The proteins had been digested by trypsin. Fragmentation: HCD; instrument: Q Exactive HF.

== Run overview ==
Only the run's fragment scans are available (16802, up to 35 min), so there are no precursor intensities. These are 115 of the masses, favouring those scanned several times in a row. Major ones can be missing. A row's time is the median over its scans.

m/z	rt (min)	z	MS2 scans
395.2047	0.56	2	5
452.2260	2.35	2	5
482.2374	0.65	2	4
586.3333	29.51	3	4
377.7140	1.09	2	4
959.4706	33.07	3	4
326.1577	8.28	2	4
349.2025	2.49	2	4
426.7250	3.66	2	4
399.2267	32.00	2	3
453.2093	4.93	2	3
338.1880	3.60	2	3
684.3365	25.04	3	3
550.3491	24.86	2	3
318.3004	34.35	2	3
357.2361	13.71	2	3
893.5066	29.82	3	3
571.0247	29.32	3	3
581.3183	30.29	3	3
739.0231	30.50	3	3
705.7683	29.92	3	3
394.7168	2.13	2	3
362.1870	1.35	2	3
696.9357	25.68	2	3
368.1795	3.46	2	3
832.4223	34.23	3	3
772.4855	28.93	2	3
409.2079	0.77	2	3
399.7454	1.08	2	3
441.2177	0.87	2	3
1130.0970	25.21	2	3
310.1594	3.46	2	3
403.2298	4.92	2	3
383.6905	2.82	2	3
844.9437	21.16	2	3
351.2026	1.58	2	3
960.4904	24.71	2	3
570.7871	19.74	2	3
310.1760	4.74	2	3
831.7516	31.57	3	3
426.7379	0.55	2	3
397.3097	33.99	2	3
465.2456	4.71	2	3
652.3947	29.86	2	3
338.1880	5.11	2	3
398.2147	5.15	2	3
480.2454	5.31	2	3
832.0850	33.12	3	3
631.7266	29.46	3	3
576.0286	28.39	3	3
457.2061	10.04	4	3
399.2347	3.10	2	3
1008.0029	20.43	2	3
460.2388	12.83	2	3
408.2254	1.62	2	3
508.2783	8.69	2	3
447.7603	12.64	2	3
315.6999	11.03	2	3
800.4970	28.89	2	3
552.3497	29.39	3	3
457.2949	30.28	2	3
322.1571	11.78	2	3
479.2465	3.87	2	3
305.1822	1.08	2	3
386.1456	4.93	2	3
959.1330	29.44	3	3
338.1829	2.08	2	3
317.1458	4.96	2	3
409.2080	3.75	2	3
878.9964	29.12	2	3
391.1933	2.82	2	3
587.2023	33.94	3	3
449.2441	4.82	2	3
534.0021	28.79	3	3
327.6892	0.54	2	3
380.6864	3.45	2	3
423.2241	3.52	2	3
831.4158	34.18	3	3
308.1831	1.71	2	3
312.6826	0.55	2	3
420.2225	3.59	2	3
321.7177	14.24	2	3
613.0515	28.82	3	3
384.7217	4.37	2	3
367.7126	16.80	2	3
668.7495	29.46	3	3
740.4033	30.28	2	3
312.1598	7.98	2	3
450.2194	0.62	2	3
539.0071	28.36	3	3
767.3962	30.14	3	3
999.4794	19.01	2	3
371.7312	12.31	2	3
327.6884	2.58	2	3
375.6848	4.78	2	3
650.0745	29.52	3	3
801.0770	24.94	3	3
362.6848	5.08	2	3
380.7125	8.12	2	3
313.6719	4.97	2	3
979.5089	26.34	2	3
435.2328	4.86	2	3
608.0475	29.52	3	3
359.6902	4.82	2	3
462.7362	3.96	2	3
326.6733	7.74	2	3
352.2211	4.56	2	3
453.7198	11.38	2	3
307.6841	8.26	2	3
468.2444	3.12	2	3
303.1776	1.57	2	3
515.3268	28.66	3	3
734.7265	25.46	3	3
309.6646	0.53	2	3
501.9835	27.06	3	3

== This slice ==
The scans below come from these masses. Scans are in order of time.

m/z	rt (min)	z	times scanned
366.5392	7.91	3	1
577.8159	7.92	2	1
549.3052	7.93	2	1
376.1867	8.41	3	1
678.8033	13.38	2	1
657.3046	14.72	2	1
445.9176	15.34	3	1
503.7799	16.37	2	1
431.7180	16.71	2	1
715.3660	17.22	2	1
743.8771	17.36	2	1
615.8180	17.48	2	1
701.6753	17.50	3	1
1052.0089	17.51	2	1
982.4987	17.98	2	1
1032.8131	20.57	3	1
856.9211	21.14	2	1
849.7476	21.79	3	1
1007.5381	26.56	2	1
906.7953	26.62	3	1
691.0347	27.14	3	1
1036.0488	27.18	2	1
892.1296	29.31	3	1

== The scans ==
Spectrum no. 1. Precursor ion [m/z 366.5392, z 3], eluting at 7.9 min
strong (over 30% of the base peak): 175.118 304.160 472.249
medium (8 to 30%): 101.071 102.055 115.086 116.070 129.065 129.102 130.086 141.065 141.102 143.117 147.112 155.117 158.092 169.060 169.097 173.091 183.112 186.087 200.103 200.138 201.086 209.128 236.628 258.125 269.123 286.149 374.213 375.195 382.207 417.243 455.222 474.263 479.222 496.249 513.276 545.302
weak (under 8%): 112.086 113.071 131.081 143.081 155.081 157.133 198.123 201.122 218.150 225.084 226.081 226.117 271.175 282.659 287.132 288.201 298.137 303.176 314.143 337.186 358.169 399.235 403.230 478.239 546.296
Candidate peptides:
- KAAQNIPAER | 0.99
Annotation: {"imm(Q)": 101.071, "imm(E)": 102.055, "imm(R-NH3)": 112.086, "internal-AA-CO": 115.086, "internal-PA-CO": 141.102, "internal-AA": 143.081, "y1-NH3": 158.092, "internal-PA": 169.097, "internal-AE-CO": 173.091, "y1": 175.118, "b2-NH3": 183.112, "internal-AQ": 200.103, "b2": 200.138, "internal-AE": 201.086, "y4++": 236.628, "b3": 271.175, "y2-H2O": 286.149, "y2-NH3": 287.132, "internal-PAE": 298.137, "y2": 304.160, "internal-AQN": 314.143, "y3-NH3": 358.169, "y3": 375.195, "b4-NH3": 382.207, "b4": 399.235, "y4-NH3": 455.222, "y4": 472.249, "b5-NH3": 496.249, "b5": 513.276}

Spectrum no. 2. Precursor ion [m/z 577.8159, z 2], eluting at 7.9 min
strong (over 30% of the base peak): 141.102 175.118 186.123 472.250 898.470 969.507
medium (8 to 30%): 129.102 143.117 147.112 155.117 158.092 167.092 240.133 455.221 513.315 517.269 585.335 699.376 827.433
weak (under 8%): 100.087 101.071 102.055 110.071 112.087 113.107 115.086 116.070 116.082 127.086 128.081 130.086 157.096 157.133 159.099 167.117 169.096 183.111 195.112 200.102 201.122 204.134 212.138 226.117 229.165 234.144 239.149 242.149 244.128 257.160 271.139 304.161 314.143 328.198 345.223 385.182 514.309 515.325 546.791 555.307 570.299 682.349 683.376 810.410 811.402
Against scan 1, this peptide measures about 57.02 Da heavier. Shared peaks include scan 1's y1, y2 and y4. Moved by the same mass: scan 1's b2 to 257.160, b3 to 328.198, b5 to 570.299.
Candidate peptides:
- (cam)-KAAQNIPAER | 0.85
Annotation: {"imm(Q)": 101.071, "imm(E)": 102.055, "imm(R-NH3)": 112.087, "internal-PA-CO": 141.102, "y1-NH3": 158.092, "internal-PA": 169.096, "y1": 175.118, "b1": 186.123, "internal-AQ": 200.102, "a2": 229.165, "b2-H2O": 239.149, "b2-NH3": 240.133, "b2": 257.160, "internal-AAQ": 271.139, "y2": 304.161, "internal-AQN": 314.143, "b3": 328.198, "internal-AAQN": 385.182, "y4-NH3": 455.221, "y4": 472.250, "b5": 570.299, "y5": 585.335, "y6-NH3": 682.349, "b6": 683.376, "y6": 699.376, "y7-NH3": 810.410, "y7": 827.433, "y8": 898.470, "y9": 969.507}

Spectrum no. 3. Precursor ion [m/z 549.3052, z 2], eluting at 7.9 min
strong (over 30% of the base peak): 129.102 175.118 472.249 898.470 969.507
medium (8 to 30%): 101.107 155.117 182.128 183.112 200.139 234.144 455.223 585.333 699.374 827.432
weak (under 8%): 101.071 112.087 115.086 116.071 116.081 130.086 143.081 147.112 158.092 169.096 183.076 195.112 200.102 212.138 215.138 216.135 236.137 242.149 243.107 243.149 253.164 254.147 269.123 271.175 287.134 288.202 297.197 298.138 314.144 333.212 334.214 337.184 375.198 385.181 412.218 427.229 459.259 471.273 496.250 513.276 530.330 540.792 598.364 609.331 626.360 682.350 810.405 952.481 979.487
The same neutral mass as scan 1, at another charge and at about the same time. Shared peaks include that scan's b2, b3, b5, y1, y3 and y4.
Candidate peptides:
- KAAQNIPAER | 0.99
Annotation: {"imm(Q)": 101.071, "a1": 101.107, "imm(R-NH3)": 112.087, "internal-AA-CO": 115.086, "internal-AA": 143.081, "y1-NH3": 158.092, "internal-PA": 169.096, "y1": 175.118, "b2-H2O": 182.128, "b2-NH3": 183.112, "internal-AQ": 200.102, "b2": 200.139, "internal-QN": 243.107, "b3-H2O": 253.164, "b3-NH3": 254.147, "b3": 271.175, "y2-NH3": 287.134, "internal-PAE": 298.138, "internal-AQN": 314.144, "y3": 375.198, "internal-AAQN": 385.181, "internal-AQNI": 427.229, "y4-NH3": 455.223, "y4": 472.249, "b5-NH3": 496.250, "b5": 513.276, "precursor-NH3++": 540.792, "y5": 585.333, "a6": 598.364, "b6-NH3": 609.331, "b6": 626.360, "y6-NH3": 682.350, "y6": 699.374, "y7-NH3": 810.405, "y7": 827.432, "y8": 898.470, "y9-NH3": 952.481, "y9": 969.507}

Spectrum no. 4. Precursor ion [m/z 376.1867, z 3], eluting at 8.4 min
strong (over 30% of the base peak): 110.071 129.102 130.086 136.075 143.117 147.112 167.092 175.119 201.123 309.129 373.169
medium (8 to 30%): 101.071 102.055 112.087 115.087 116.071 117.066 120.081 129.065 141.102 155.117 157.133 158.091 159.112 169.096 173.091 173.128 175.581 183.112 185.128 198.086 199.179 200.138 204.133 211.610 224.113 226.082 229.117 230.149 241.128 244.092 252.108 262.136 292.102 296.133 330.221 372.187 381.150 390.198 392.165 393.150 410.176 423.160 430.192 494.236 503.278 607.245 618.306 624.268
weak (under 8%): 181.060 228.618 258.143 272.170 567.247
Candidate peptides:
- NH(cam)TVDIQDK | 0.55
- (cam)-NHTVDIQDK | 0.20
Annotation (first sequence): {"imm(Q)": 101.071, "imm(H)": 110.071, "y1-H2O": 129.102, "y1-NH3": 130.086, "y1": 147.112, "y2": 262.136, "b2-NH3": 292.102, "b2": 309.129, "y3-H2O": 372.187, "y3-NH3": 373.169, "y3": 390.198, "b3-H2O": 392.165, "b3-NH3": 393.150, "b3": 410.176, "y4": 503.278, "b5-NH3": 607.245, "y5": 618.306, "b5": 624.268}

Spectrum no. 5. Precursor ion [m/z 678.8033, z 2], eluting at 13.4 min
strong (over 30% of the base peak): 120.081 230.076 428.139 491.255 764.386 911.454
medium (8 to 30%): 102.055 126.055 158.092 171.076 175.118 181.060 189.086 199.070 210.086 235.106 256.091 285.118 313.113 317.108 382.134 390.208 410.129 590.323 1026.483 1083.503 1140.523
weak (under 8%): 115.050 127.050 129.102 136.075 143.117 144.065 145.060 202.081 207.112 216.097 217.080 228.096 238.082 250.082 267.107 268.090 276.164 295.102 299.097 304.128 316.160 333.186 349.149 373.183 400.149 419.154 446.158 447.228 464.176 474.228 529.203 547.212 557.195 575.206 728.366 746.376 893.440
Candidate peptides:
- ESGGDFSSVTGGTR | 0.99
Annotation: {"a1": 102.055, "internal-GG": 115.050, "imm(F)": 120.081, "internal-SG-H2O": 127.050, "internal-SG": 145.060, "y1-NH3": 158.092, "y1": 175.118, "a2": 189.086, "b2-H2O": 199.070, "internal-SGG": 202.081, "internal-FS-CO": 207.112, "internal-TGG": 216.097, "b2": 217.080, "internal-GGD": 230.076, "internal-FS": 235.106, "b3-H2O": 256.091, "y2": 276.164, "b4-H2O": 313.113, "y3-NH3": 316.160, "internal-SGGD": 317.108, "y3": 333.186, "y4-NH3": 373.183, "y4": 390.208, "b5-H2O": 428.139, "y9-H2O++": 447.228, "y5-NH3": 474.228, "y5": 491.255, "b6-H2O": 575.206, "y6": 590.323, "y8-H2O": 746.376, "y8": 764.386, "y9-H2O": 893.440, "y9": 911.454, "y10": 1026.483, "y11": 1083.503, "y12": 1140.523}

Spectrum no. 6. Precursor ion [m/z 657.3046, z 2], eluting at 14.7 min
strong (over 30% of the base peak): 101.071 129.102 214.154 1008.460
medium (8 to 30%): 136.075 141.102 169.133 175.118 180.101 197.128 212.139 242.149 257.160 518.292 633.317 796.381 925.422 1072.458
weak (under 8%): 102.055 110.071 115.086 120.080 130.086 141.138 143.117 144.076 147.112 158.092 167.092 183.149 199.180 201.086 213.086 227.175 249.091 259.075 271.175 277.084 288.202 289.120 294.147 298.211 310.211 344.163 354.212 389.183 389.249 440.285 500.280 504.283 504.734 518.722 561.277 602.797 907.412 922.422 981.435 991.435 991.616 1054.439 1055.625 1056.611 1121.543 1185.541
Candidate peptides:
- (cam)-ALM(ox)EYDETLR | 0.85
Annotation: {"a1": 101.071, "imm(E)": 102.055, "imm(Y)": 136.075, "y1-NH3": 158.092, "y1": 175.118, "a2": 214.154, "b2": 242.149, "internal-M(ox)E-CO": 249.091, "internal-M(ox)E-H2O": 259.075, "y2-NH3": 271.175, "internal-M(ox)E": 277.084, "y2": 288.202, "b3": 389.183, "y3": 389.249, "y4-H2O": 500.280, "y4": 518.292, "y5": 633.317, "y6": 796.381, "y7-H2O": 907.412, "y7": 925.422, "y8-CH4SO": 1008.460, "y8-H2O": 1054.439, "y8": 1072.458, "y9-CH4SO": 1121.543, "y9": 1185.541}

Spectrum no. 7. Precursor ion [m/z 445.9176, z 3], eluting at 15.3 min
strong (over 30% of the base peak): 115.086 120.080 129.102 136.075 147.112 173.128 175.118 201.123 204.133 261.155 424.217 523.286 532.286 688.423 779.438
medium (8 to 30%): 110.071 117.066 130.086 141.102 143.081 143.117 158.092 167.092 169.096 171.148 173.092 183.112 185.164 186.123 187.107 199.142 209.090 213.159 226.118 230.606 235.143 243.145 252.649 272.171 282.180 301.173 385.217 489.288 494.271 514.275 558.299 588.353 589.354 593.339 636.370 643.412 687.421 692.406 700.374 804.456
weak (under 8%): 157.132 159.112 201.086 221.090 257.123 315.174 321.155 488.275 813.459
Candidate peptides:
- AANKFPAIVYGGK | 0.99
Annotation: {"a2": 115.086, "imm(F)": 120.080, "y1-H2O": 129.102, "y1-NH3": 130.086, "imm(Y)": 136.075, "internal-PA-CO": 141.102, "b2": 143.081, "y1": 147.112, "internal-PA": 169.096, "internal-IV-CO": 185.164, "y2-H2O": 186.123, "y2-NH3": 187.107, "y2": 204.133, "internal-IV": 213.159, "internal-YG": 221.090, "y3-H2O": 243.145, "b3": 257.123, "y3": 261.155, "internal-PAI": 282.180, "b6++": 315.174, "b4": 385.217, "y4": 424.217, "b5-H2O": 514.275, "y5": 523.286, "b5": 532.286, "b11-NH3++": 558.299, "y6": 636.370, "b7": 700.374, "y8": 804.456, "b8": 813.459}

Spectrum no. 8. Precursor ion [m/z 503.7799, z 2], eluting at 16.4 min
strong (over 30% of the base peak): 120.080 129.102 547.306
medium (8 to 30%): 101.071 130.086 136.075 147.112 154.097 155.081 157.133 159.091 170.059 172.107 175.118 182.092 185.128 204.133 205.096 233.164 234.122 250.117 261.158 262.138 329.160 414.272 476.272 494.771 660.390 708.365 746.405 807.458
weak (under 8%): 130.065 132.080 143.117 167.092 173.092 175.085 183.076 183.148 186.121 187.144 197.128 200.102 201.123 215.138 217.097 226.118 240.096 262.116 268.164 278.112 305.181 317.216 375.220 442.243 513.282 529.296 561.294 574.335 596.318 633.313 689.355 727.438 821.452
Candidate peptides:
- QAFIATLDK | 0.99
Annotation: {"a1": 101.071, "imm(F)": 120.080, "y1-H2O": 129.102, "y1-NH3": 130.086, "y1": 147.112, "internal-AT-H2O": 155.081, "internal-IA-CO": 157.133, "a2": 172.107, "internal-AT": 173.092, "b2-H2O": 182.092, "b2-NH3": 183.076, "internal-IA": 185.128, "internal-TL-CO": 187.144, "internal-TL-H2O": 197.128, "b2": 200.102, "internal-TL": 215.138, "internal-FI-CO": 233.164, "internal-FI": 261.158, "y2": 262.138, "b3-H2O": 329.160, "y3": 375.220, "b4-H2O": 442.243, "y4": 476.272, "precursor-H2O++": 494.771, "b5-H2O": 513.282, "y5-H2O": 529.296, "y5": 547.306, "y6": 660.390, "y7": 807.458}

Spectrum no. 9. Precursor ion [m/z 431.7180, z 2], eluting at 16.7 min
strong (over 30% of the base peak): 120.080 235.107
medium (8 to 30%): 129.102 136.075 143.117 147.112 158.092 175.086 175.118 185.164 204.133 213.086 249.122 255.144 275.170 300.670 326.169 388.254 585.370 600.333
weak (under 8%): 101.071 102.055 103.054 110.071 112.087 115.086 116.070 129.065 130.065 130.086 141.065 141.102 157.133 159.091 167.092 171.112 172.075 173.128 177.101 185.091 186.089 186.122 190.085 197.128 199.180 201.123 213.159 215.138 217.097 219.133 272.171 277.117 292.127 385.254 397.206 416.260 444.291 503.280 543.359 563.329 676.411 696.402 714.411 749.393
Candidate peptides:
- DFPDLAGK | 0.99
Annotation: {"internal-AG-CO": 101.071, "imm(F)": 120.080, "internal-AG": 129.065, "y1-H2O": 129.102, "y1-NH3": 130.086, "y1": 147.112, "internal-PD-CO": 185.091, "y2-H2O": 186.122, "y2": 204.133, "internal-PD": 213.086, "a2": 235.107, "y3": 275.170, "y6++": 300.670, "internal-PDL": 326.169, "y4": 388.254, "internal-PDLA": 397.206, "y5": 503.280, "y6": 600.333}

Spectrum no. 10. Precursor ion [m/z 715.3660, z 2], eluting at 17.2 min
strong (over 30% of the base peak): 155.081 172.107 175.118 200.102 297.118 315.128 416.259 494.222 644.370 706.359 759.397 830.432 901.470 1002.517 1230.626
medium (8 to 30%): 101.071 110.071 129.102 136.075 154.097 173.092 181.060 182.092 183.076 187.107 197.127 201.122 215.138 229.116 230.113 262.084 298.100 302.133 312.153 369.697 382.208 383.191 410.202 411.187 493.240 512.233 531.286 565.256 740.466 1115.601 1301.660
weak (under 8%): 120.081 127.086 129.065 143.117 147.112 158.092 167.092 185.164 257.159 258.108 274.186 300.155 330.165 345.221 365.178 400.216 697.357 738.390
Candidate peptides:
- QADLTAADLDAAVR | 0.99
Annotation: {"a1": 101.071, "internal-TA-H2O": 155.081, "y1-NH3": 158.092, "a2": 172.107, "internal-TA": 173.092, "y1": 175.118, "b2-H2O": 182.092, "b2-NH3": 183.076, "internal-LT-H2O": 197.127, "b2": 200.102, "internal-DL-CO": 201.122, "internal-LT": 215.138, "internal-DL": 229.116, "y2-NH3": 257.159, "internal-AAD": 258.108, "y2": 274.186, "b3-H2O": 297.118, "b3-NH3": 298.100, "internal-ADL": 300.155, "internal-DLT-H2O": 312.153, "b3": 315.128, "internal-DLT": 330.165, "y3": 345.221, "b4-H2O": 410.202, "b4-NH3": 411.187, "y4": 416.259, "b5-NH3": 512.233, "y5": 531.286, "y6": 644.370, "precursor-H2O++": 706.359, "y7": 759.397, "y8": 830.432, "y9": 901.470, "y10": 1002.517, "y11": 1115.601, "y12": 1230.626, "y13": 1301.660}

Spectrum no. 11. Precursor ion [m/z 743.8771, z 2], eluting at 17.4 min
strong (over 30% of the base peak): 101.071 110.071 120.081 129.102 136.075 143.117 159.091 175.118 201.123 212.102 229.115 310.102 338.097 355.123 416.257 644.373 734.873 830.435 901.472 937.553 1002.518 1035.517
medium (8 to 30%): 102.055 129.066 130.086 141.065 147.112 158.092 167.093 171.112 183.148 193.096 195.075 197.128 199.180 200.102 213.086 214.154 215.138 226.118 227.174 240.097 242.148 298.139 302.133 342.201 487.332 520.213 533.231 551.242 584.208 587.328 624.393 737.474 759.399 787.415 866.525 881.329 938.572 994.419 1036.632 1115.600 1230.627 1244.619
Candidate peptides: no confident match

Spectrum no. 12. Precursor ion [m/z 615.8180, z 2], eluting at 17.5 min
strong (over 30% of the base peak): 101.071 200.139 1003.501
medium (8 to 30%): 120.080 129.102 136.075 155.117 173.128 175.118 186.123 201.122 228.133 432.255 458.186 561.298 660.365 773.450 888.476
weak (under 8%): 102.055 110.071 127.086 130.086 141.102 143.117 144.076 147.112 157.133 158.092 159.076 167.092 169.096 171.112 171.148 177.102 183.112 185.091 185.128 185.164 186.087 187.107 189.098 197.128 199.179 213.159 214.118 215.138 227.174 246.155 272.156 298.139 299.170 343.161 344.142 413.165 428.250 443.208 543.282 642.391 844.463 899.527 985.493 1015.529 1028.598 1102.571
Candidate peptides:
- (cam)-AVDDLVESVAR | 0.85
Annotation: {"a1": 101.071, "imm(E)": 102.055, "internal-VA-CO": 143.117, "y1-NH3": 158.092, "internal-SV-H2O": 169.096, "internal-VA": 171.112, "y1": 175.118, "internal-LV-CO": 185.164, "internal-SV": 187.107, "a2": 200.139, "internal-LV": 213.159, "b2": 228.133, "y2": 246.155, "b3": 343.161, "internal-DDL": 344.142, "y4": 432.255, "b4": 458.186, "y5-H2O": 543.282, "y5": 561.298, "y6": 660.365, "y7": 773.450, "y8": 888.476, "y9": 1003.501, "y10": 1102.571}

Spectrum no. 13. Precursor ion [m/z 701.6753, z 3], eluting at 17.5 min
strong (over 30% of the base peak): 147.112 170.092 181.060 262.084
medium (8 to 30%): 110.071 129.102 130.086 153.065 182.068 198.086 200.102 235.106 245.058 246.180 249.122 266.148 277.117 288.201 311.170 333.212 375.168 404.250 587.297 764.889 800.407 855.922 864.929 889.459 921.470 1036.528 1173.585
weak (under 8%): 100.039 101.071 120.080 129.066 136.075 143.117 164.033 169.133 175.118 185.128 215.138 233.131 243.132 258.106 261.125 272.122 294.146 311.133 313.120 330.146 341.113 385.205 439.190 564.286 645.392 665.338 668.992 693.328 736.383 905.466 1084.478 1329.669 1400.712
Candidate peptides:
- NM(ox)IEAGAAGVHFEDQLASVK | 0.99
Annotation: {"imm(Q)": 101.071, "imm(H)": 110.071, "imm(F)": 120.080, "internal-AG": 129.066, "y1-H2O": 129.102, "y1-NH3": 130.086, "y1": 147.112, "internal-LA": 185.128, "b2-CH4SO": 198.086, "internal-AGA": 200.102, "internal-IE-CO": 215.138, "internal-M(ox)I-CO": 233.131, "internal-IE": 243.132, "b2-NH3": 245.058, "y2": 246.180, "internal-FE-CO": 249.122, "internal-EAG": 258.106, "internal-M(ox)I": 261.125, "b2": 262.084, "internal-FE": 277.117, "b3-CH4SO": 311.170, "y3": 333.212, "b3": 375.168, "y4": 404.250, "y10++": 587.297, "y6": 645.392, "y12++": 665.338, "y14++": 736.383, "y15++": 764.889, "y16++": 800.407, "y17-H2O++": 855.922, "y17++": 864.929, "y8": 889.459, "y18++": 921.470, "y9": 1036.528, "y10": 1173.585, "y12": 1329.669, "y13": 1400.712}

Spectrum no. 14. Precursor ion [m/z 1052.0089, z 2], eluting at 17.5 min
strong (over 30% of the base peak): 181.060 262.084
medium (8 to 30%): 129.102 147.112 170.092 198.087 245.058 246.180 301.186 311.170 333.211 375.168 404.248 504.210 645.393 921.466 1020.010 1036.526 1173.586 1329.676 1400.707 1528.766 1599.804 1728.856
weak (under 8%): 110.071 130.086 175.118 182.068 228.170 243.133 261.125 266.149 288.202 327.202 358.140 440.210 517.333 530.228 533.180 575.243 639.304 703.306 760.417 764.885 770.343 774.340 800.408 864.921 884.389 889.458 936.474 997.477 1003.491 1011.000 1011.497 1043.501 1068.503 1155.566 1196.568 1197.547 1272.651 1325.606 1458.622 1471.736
The same neutral mass as scan 13, in a different charge state and at about the same time. The peaks in common include scan 13's y9, y10, y12, y13, y15++, y16++, y17++ and y18++.
Candidate peptides:
- NM(ox)IEAGAAGVHFEDQLASVK | 0.99
Annotation: {"imm(H)": 110.071, "y1-H2O": 129.102, "y1-NH3": 130.086, "y1": 147.112, "b2-CH4SO": 198.087, "y2-H2O": 228.170, "internal-IE": 243.133, "b2-NH3": 245.058, "y2": 246.180, "internal-M(ox)I": 261.125, "b2": 262.084, "b3-CH4SO": 311.170, "y3": 333.211, "b3-NH3": 358.140, "b3": 375.168, "y4": 404.248, "b4-CH4SO": 440.210, "b4": 504.210, "y5": 517.333, "b5": 575.243, "b7-CH4SO": 639.304, "y6": 645.393, "b7": 703.306, "y7": 760.417, "y15++": 764.885, "b8": 774.340, "y16++": 800.408, "y17++": 864.921, "y8": 889.458, "y18++": 921.466, "b11-CH4SO": 1003.491, "precursor-CH4SO++": 1020.010, "y9": 1036.526, "precursor-NH3++": 1043.501, "y10-H2O": 1155.566, "y10": 1173.586, "y11": 1272.651, "y12": 1329.676, "y13": 1400.707, "b14": 1458.622, "y14": 1471.736, "y15": 1528.766, "y16": 1599.804, "y17": 1728.856}

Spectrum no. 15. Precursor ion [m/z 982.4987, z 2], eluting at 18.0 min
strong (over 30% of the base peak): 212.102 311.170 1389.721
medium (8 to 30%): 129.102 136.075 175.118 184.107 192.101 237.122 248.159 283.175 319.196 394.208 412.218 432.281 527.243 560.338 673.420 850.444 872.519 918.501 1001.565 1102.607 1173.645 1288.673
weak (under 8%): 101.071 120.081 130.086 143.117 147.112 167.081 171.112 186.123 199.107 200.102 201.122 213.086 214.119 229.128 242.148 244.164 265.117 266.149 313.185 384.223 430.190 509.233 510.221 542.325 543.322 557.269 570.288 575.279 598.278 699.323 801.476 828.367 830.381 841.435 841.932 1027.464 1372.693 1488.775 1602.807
Candidate peptides:
- YTPNVTDATEAQIQLATK | 0.99
Annotation: {"imm(Q)": 101.071, "y1-H2O": 129.102, "y1-NH3": 130.086, "imm(Y)": 136.075, "y1": 147.112, "internal-TP-CO": 171.112, "internal-PN-CO": 184.107, "internal-NV-CO": 186.123, "internal-TP": 199.107, "internal-AQ": 200.102, "internal-VT": 201.122, "internal-PN": 212.102, "internal-NV": 214.119, "a2": 237.122, "internal-QI": 242.148, "y2": 248.159, "b2": 265.117, "internal-PNV": 311.170, "internal-AQI": 313.185, "y3": 319.196, "internal-TPNV": 412.218, "internal-NVTD": 430.190, "y4": 432.281, "internal-PNVTD": 527.243, "y5-H2O": 542.325, "b5-H2O": 557.269, "y5": 560.338, "b5": 575.279, "internal-PNVTDA": 598.278, "y6": 673.420, "y7": 801.476, "y16-H2O++": 841.435, "y16-NH3++": 841.932, "y16++": 850.444, "y8": 872.519, "y9": 1001.565, "y10": 1102.607, "y11": 1173.645, "y12": 1288.673, "y13-NH3": 1372.693, "y13": 1389.721, "y14": 1488.775, "y15": 1602.807}

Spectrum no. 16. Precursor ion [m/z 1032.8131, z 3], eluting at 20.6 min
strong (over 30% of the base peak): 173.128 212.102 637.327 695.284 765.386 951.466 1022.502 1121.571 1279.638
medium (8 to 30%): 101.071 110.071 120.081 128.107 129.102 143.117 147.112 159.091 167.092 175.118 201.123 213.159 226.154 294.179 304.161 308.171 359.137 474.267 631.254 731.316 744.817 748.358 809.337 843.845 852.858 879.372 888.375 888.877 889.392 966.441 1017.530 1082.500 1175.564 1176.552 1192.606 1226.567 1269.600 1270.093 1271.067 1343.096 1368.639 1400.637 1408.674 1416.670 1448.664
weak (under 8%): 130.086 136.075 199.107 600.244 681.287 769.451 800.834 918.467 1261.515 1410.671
Candidate peptides:
- VTPNM(ox)STWRPC(cam)DQVESAVAWQYGIER | 0.99
Annotation: {"imm(Q)": 101.071, "imm(Y)": 136.075, "imm(W)": 159.091, "a2": 173.128, "y1": 175.118, "internal-TP": 199.107, "b2": 201.123, "internal-PN": 212.102, "y2": 304.161, "internal-PNM(ox)": 359.137, "y4": 474.267, "internal-PC(cam)DQV": 600.244, "y5": 637.327, "b12++": 731.316, "y6-NH3": 748.358, "y6": 765.386, "y7": 951.466, "y8": 1022.502, "y9": 1121.571, "y10": 1192.606, "y21++": 1269.600, "y21++ isotope": 1270.093, "y11": 1279.638, "y22++": 1343.096, "y12": 1408.674, "y24++": 1448.664}

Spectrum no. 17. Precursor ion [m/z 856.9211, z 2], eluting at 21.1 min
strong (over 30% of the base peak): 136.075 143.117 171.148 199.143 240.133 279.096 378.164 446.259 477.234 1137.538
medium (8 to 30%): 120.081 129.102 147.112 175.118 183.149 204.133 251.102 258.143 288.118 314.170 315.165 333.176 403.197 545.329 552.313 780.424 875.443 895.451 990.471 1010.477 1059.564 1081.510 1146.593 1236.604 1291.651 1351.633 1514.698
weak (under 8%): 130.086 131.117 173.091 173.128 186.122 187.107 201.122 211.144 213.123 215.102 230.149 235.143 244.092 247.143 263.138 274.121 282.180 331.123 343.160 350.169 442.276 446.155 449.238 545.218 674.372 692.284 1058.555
Candidate peptides:
- VVYDVFDSNEVLEGK | 0.99
Annotation: {"imm(F)": 120.081, "y1-H2O": 129.102, "y1-NH3": 130.086, "imm(Y)": 136.075, "y1": 147.112, "a2": 171.148, "y2-H2O": 186.122, "y2-NH3": 187.107, "b2": 199.143, "y2": 204.133, "internal-DV": 215.102, "internal-VY-CO": 235.143, "internal-NE": 244.092, "internal-VF": 247.143, "internal-YD-CO": 251.102, "internal-VY": 263.138, "internal-YD": 279.096, "y3-H2O": 315.165, "internal-SNE": 331.123, "y3": 333.176, "internal-NEV": 343.160, "internal-VYD": 378.164, "y4": 446.259, "a4": 449.238, "b4": 477.234, "y5": 545.329, "y6": 674.372, "y8": 875.443, "y9": 990.471, "y10": 1137.538, "y11": 1236.604, "y12": 1351.633, "y13": 1514.698}

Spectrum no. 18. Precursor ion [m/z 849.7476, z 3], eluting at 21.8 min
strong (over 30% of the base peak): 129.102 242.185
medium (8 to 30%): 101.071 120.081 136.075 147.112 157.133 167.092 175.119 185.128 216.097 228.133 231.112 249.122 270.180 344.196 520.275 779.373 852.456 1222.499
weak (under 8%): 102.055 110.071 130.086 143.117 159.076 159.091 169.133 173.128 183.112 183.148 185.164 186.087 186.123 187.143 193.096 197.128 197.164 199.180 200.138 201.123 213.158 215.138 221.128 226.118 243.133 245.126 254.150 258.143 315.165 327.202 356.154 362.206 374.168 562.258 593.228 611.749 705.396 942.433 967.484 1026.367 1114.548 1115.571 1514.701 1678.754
Candidate peptides: not identified

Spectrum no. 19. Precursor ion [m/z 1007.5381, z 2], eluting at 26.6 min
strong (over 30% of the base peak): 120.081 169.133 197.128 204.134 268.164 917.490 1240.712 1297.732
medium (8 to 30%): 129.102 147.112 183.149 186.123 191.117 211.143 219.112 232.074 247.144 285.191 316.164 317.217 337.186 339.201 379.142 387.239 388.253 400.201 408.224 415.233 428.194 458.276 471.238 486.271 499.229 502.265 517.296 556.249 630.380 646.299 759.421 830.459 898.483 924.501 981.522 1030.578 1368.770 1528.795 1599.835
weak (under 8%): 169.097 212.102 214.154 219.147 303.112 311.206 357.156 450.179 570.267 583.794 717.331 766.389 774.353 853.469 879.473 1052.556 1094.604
Candidate peptides:
- FAPVAC(cam)AGPLLSAELEALGK | 0.99
Annotation: {"imm(F)": 120.081, "y1-H2O": 129.102, "y1": 147.112, "internal-AP": 169.097, "internal-PV-CO": 169.133, "internal-PL-CO": 183.149, "y2-H2O": 186.123, "a2": 191.117, "internal-PV": 197.128, "y2": 204.134, "internal-PL": 211.143, "b2": 219.112, "internal-AC(cam)": 232.074, "internal-APV": 268.164, "internal-AC(cam)A": 303.112, "b3": 316.164, "y3": 317.217, "internal-APVA": 339.201, "a4": 387.239, "y4": 388.253, "b4": 415.233, "internal-PVAC(cam)": 428.194, "a5": 458.276, "b5": 486.271, "internal-PVAC(cam)A": 499.229, "y5": 517.296, "internal-PVAC(cam)AG": 556.249, "y6": 630.380, "b6": 646.299, "b7": 717.331, "y7": 759.421, "b8": 774.353, "y8": 830.459, "y18++": 898.483, "y9": 917.490, "y10": 1030.578, "y12": 1240.712, "y13": 1297.732, "y14": 1368.770, "y15": 1528.795, "y16": 1599.835}

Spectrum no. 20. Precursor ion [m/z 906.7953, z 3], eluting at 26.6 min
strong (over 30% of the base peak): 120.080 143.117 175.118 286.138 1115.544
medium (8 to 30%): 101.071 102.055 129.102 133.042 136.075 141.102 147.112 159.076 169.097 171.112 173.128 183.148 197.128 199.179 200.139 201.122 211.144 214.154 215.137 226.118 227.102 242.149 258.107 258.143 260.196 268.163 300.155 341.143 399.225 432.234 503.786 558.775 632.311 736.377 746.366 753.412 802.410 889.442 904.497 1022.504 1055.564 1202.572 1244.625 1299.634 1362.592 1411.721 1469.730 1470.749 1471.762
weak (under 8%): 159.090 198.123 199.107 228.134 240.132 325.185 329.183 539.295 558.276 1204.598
Candidate peptides:
- LLGAQAAQLGTAFLC(cam)SPESGIAEAWR via the M+1 peak | 0.90
Annotation: {"imm(Q)": 101.071, "imm(E)": 102.055, "imm(F)": 120.080, "imm(C(cam))": 133.042, "imm(W)": 159.090, "y1": 175.118, "a2": 199.179, "internal-SGI-H2O": 240.132, "internal-LGA": 242.149, "internal-SGI": 258.143, "y3": 432.234, "y10++": 558.276, "y10++ isotope": 558.775, "y5": 632.311, "b8": 753.412, "y7": 802.410, "y8": 889.442, "y10": 1115.544, "y11": 1202.572, "y12": 1362.592}

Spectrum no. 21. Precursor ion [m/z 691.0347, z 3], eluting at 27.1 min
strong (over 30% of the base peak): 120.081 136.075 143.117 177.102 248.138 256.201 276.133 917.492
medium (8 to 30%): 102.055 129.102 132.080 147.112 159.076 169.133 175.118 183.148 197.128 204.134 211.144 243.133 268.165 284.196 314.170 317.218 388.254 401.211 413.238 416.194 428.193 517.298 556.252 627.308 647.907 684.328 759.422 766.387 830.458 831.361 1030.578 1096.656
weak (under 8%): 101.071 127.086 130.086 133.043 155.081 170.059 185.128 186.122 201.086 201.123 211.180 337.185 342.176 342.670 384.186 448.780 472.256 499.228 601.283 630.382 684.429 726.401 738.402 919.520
Relative to scan 19, the neutral mass is about 57.02 Da heavier. The peaks in common include that scan's y3, y4, y5, y6, y7, y8, y9 and y10. Moved by the same mass: that scan's b2 to 276.133, b4 to 472.256.
Candidate peptides:
- (cam)-FAPVAC(cam)AGPLLSAELEALGK | 0.70
Annotation: {"imm(E)": 102.055, "imm(F)": 120.081, "y1-H2O": 129.102, "y1-NH3": 130.086, "imm(C(cam))": 133.043, "y1": 147.112, "a1": 177.102, "y2-H2O": 186.122, "y2": 204.134, "a2": 248.138, "internal-APV": 268.165, "b2": 276.133, "internal-AEL": 314.170, "y3": 317.218, "y4": 388.254, "internal-PVAC(cam)": 428.193, "b4": 472.256, "y5": 517.298, "internal-PVAC(cam)AG": 556.252, "y6": 630.382, "y7": 759.422, "y8": 830.458, "y9": 917.492, "y10": 1030.578}

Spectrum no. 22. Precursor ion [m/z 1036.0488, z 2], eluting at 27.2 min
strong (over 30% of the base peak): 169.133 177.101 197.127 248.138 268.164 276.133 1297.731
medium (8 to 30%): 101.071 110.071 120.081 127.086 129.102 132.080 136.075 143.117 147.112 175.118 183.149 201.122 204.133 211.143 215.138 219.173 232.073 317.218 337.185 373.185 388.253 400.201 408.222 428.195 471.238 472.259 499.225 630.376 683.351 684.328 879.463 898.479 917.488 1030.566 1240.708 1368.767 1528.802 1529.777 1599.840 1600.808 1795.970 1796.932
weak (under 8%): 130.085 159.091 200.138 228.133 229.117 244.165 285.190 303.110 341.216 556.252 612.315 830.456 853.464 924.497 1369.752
Against scan 19, the neutral mass is about 57.02 Da heavier. Shared peaks include scan 19's y9, y10, y12, y13, y14, y15, y16 and y18++. Shifted by that mass: that scan's b2 to 276.133, b3 to 373.185.
Candidate peptides:
- (cam)-FAPVAC(cam)AGPLLSAELEALGK | 0.70
Annotation: {"imm(F)": 120.081, "y1-H2O": 129.102, "y1-NH3": 130.085, "y1": 147.112, "internal-PV-CO": 169.133, "a1": 177.101, "internal-PL-CO": 183.149, "internal-PV": 197.127, "internal-LS": 201.122, "y2": 204.133, "internal-PL": 211.143, "internal-AC(cam)": 232.073, "a2": 248.138, "internal-APV": 268.164, "b2": 276.133, "internal-AC(cam)A": 303.110, "y3": 317.218, "b3": 373.185, "y4": 388.253, "internal-PVAC(cam)": 428.195, "internal-PVAC(cam)AG": 556.252, "y6": 630.376, "y8": 830.456, "y18++": 898.479, "y9": 917.488, "y10": 1030.566, "y12": 1240.708, "y13": 1297.731, "y14": 1368.767, "y15": 1528.802, "y16": 1599.840}

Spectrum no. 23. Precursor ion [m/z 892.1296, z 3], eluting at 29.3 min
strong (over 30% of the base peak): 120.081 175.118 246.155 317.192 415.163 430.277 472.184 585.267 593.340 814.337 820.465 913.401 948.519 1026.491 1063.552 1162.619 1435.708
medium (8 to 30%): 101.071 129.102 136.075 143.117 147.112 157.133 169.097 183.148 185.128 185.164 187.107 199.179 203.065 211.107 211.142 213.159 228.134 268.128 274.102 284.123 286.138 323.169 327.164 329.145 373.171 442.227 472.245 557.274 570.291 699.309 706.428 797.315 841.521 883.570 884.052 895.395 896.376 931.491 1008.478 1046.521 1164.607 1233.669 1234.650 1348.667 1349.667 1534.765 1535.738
Candidate peptides:
- LNGMGLNDVLIVSDAVDQNLYLAAR | 0.99
Annotation: {"imm(Q)": 101.071, "imm(Y)": 136.075, "internal-LA-CO": 157.133, "internal-VS-H2O": 169.097, "y1": 175.118, "internal-LA": 185.128, "internal-VL-CO": 185.164, "internal-VS": 187.107, "internal-SD": 203.065, "b2-NH3": 211.107, "internal-VL": 213.159, "b2": 228.134, "y2": 246.155, "b3-NH3": 268.128, "internal-SDA": 274.102, "internal-DAV": 286.138, "y3": 317.192, "internal-NDV": 329.145, "internal-VSDA": 373.171, "y4": 430.277, "internal-LNDV": 442.227, "y5": 593.340, "y6": 706.428, "y7": 820.465, "y8-NH3": 931.491, "y8": 948.519, "y9-NH3": 1046.521, "y9": 1063.552, "y10": 1162.619, "y11": 1233.669, "y12": 1348.667, "y12 isotope": 1349.667, "y13": 1435.708, "y14": 1534.765}

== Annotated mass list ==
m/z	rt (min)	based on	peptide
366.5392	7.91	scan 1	KAAQNIPAER
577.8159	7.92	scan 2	(cam)-KAAQNIPAER
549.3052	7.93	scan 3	KAAQNIPAER
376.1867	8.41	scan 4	NH(cam)TVDIQDK (uncertain)
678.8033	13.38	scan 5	ESGGDFSSVTGGTR
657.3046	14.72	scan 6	(cam)-ALM(ox)EYDETLR
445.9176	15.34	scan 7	AANKFPAIVYGGK
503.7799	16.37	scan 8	QAFIATLDK
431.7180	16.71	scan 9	DFPDLAGK
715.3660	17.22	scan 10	QADLTAADLDAAVR
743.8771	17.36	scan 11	not assigned
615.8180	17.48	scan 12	(cam)-AVDDLVESVAR
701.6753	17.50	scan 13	NM(ox)IEAGAAGVHFEDQLASVK
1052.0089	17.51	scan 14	NM(ox)IEAGAAGVHFEDQLASVK
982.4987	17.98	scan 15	YTPNVTDATEAQIQLATK
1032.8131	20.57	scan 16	VTPNM(ox)STWRPC(cam)DQVESAVAWQYGIER
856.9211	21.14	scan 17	VVYDVFDSNEVLEGK
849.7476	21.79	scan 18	not assigned
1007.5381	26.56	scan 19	FAPVAC(cam)AGPLLSAELEALGK
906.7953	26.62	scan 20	LLGAQAAQLGTAFLC(cam)SPESGIAEAWR via the M+1 peak
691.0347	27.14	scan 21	(cam)-FAPVAC(cam)AGPLLSAELEALGK (uncertain)
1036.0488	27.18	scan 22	(cam)-FAPVAC(cam)AGPLLSAELEALGK (uncertain)
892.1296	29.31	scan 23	LNGMGLNDVLIVSDAVDQNLYLAAR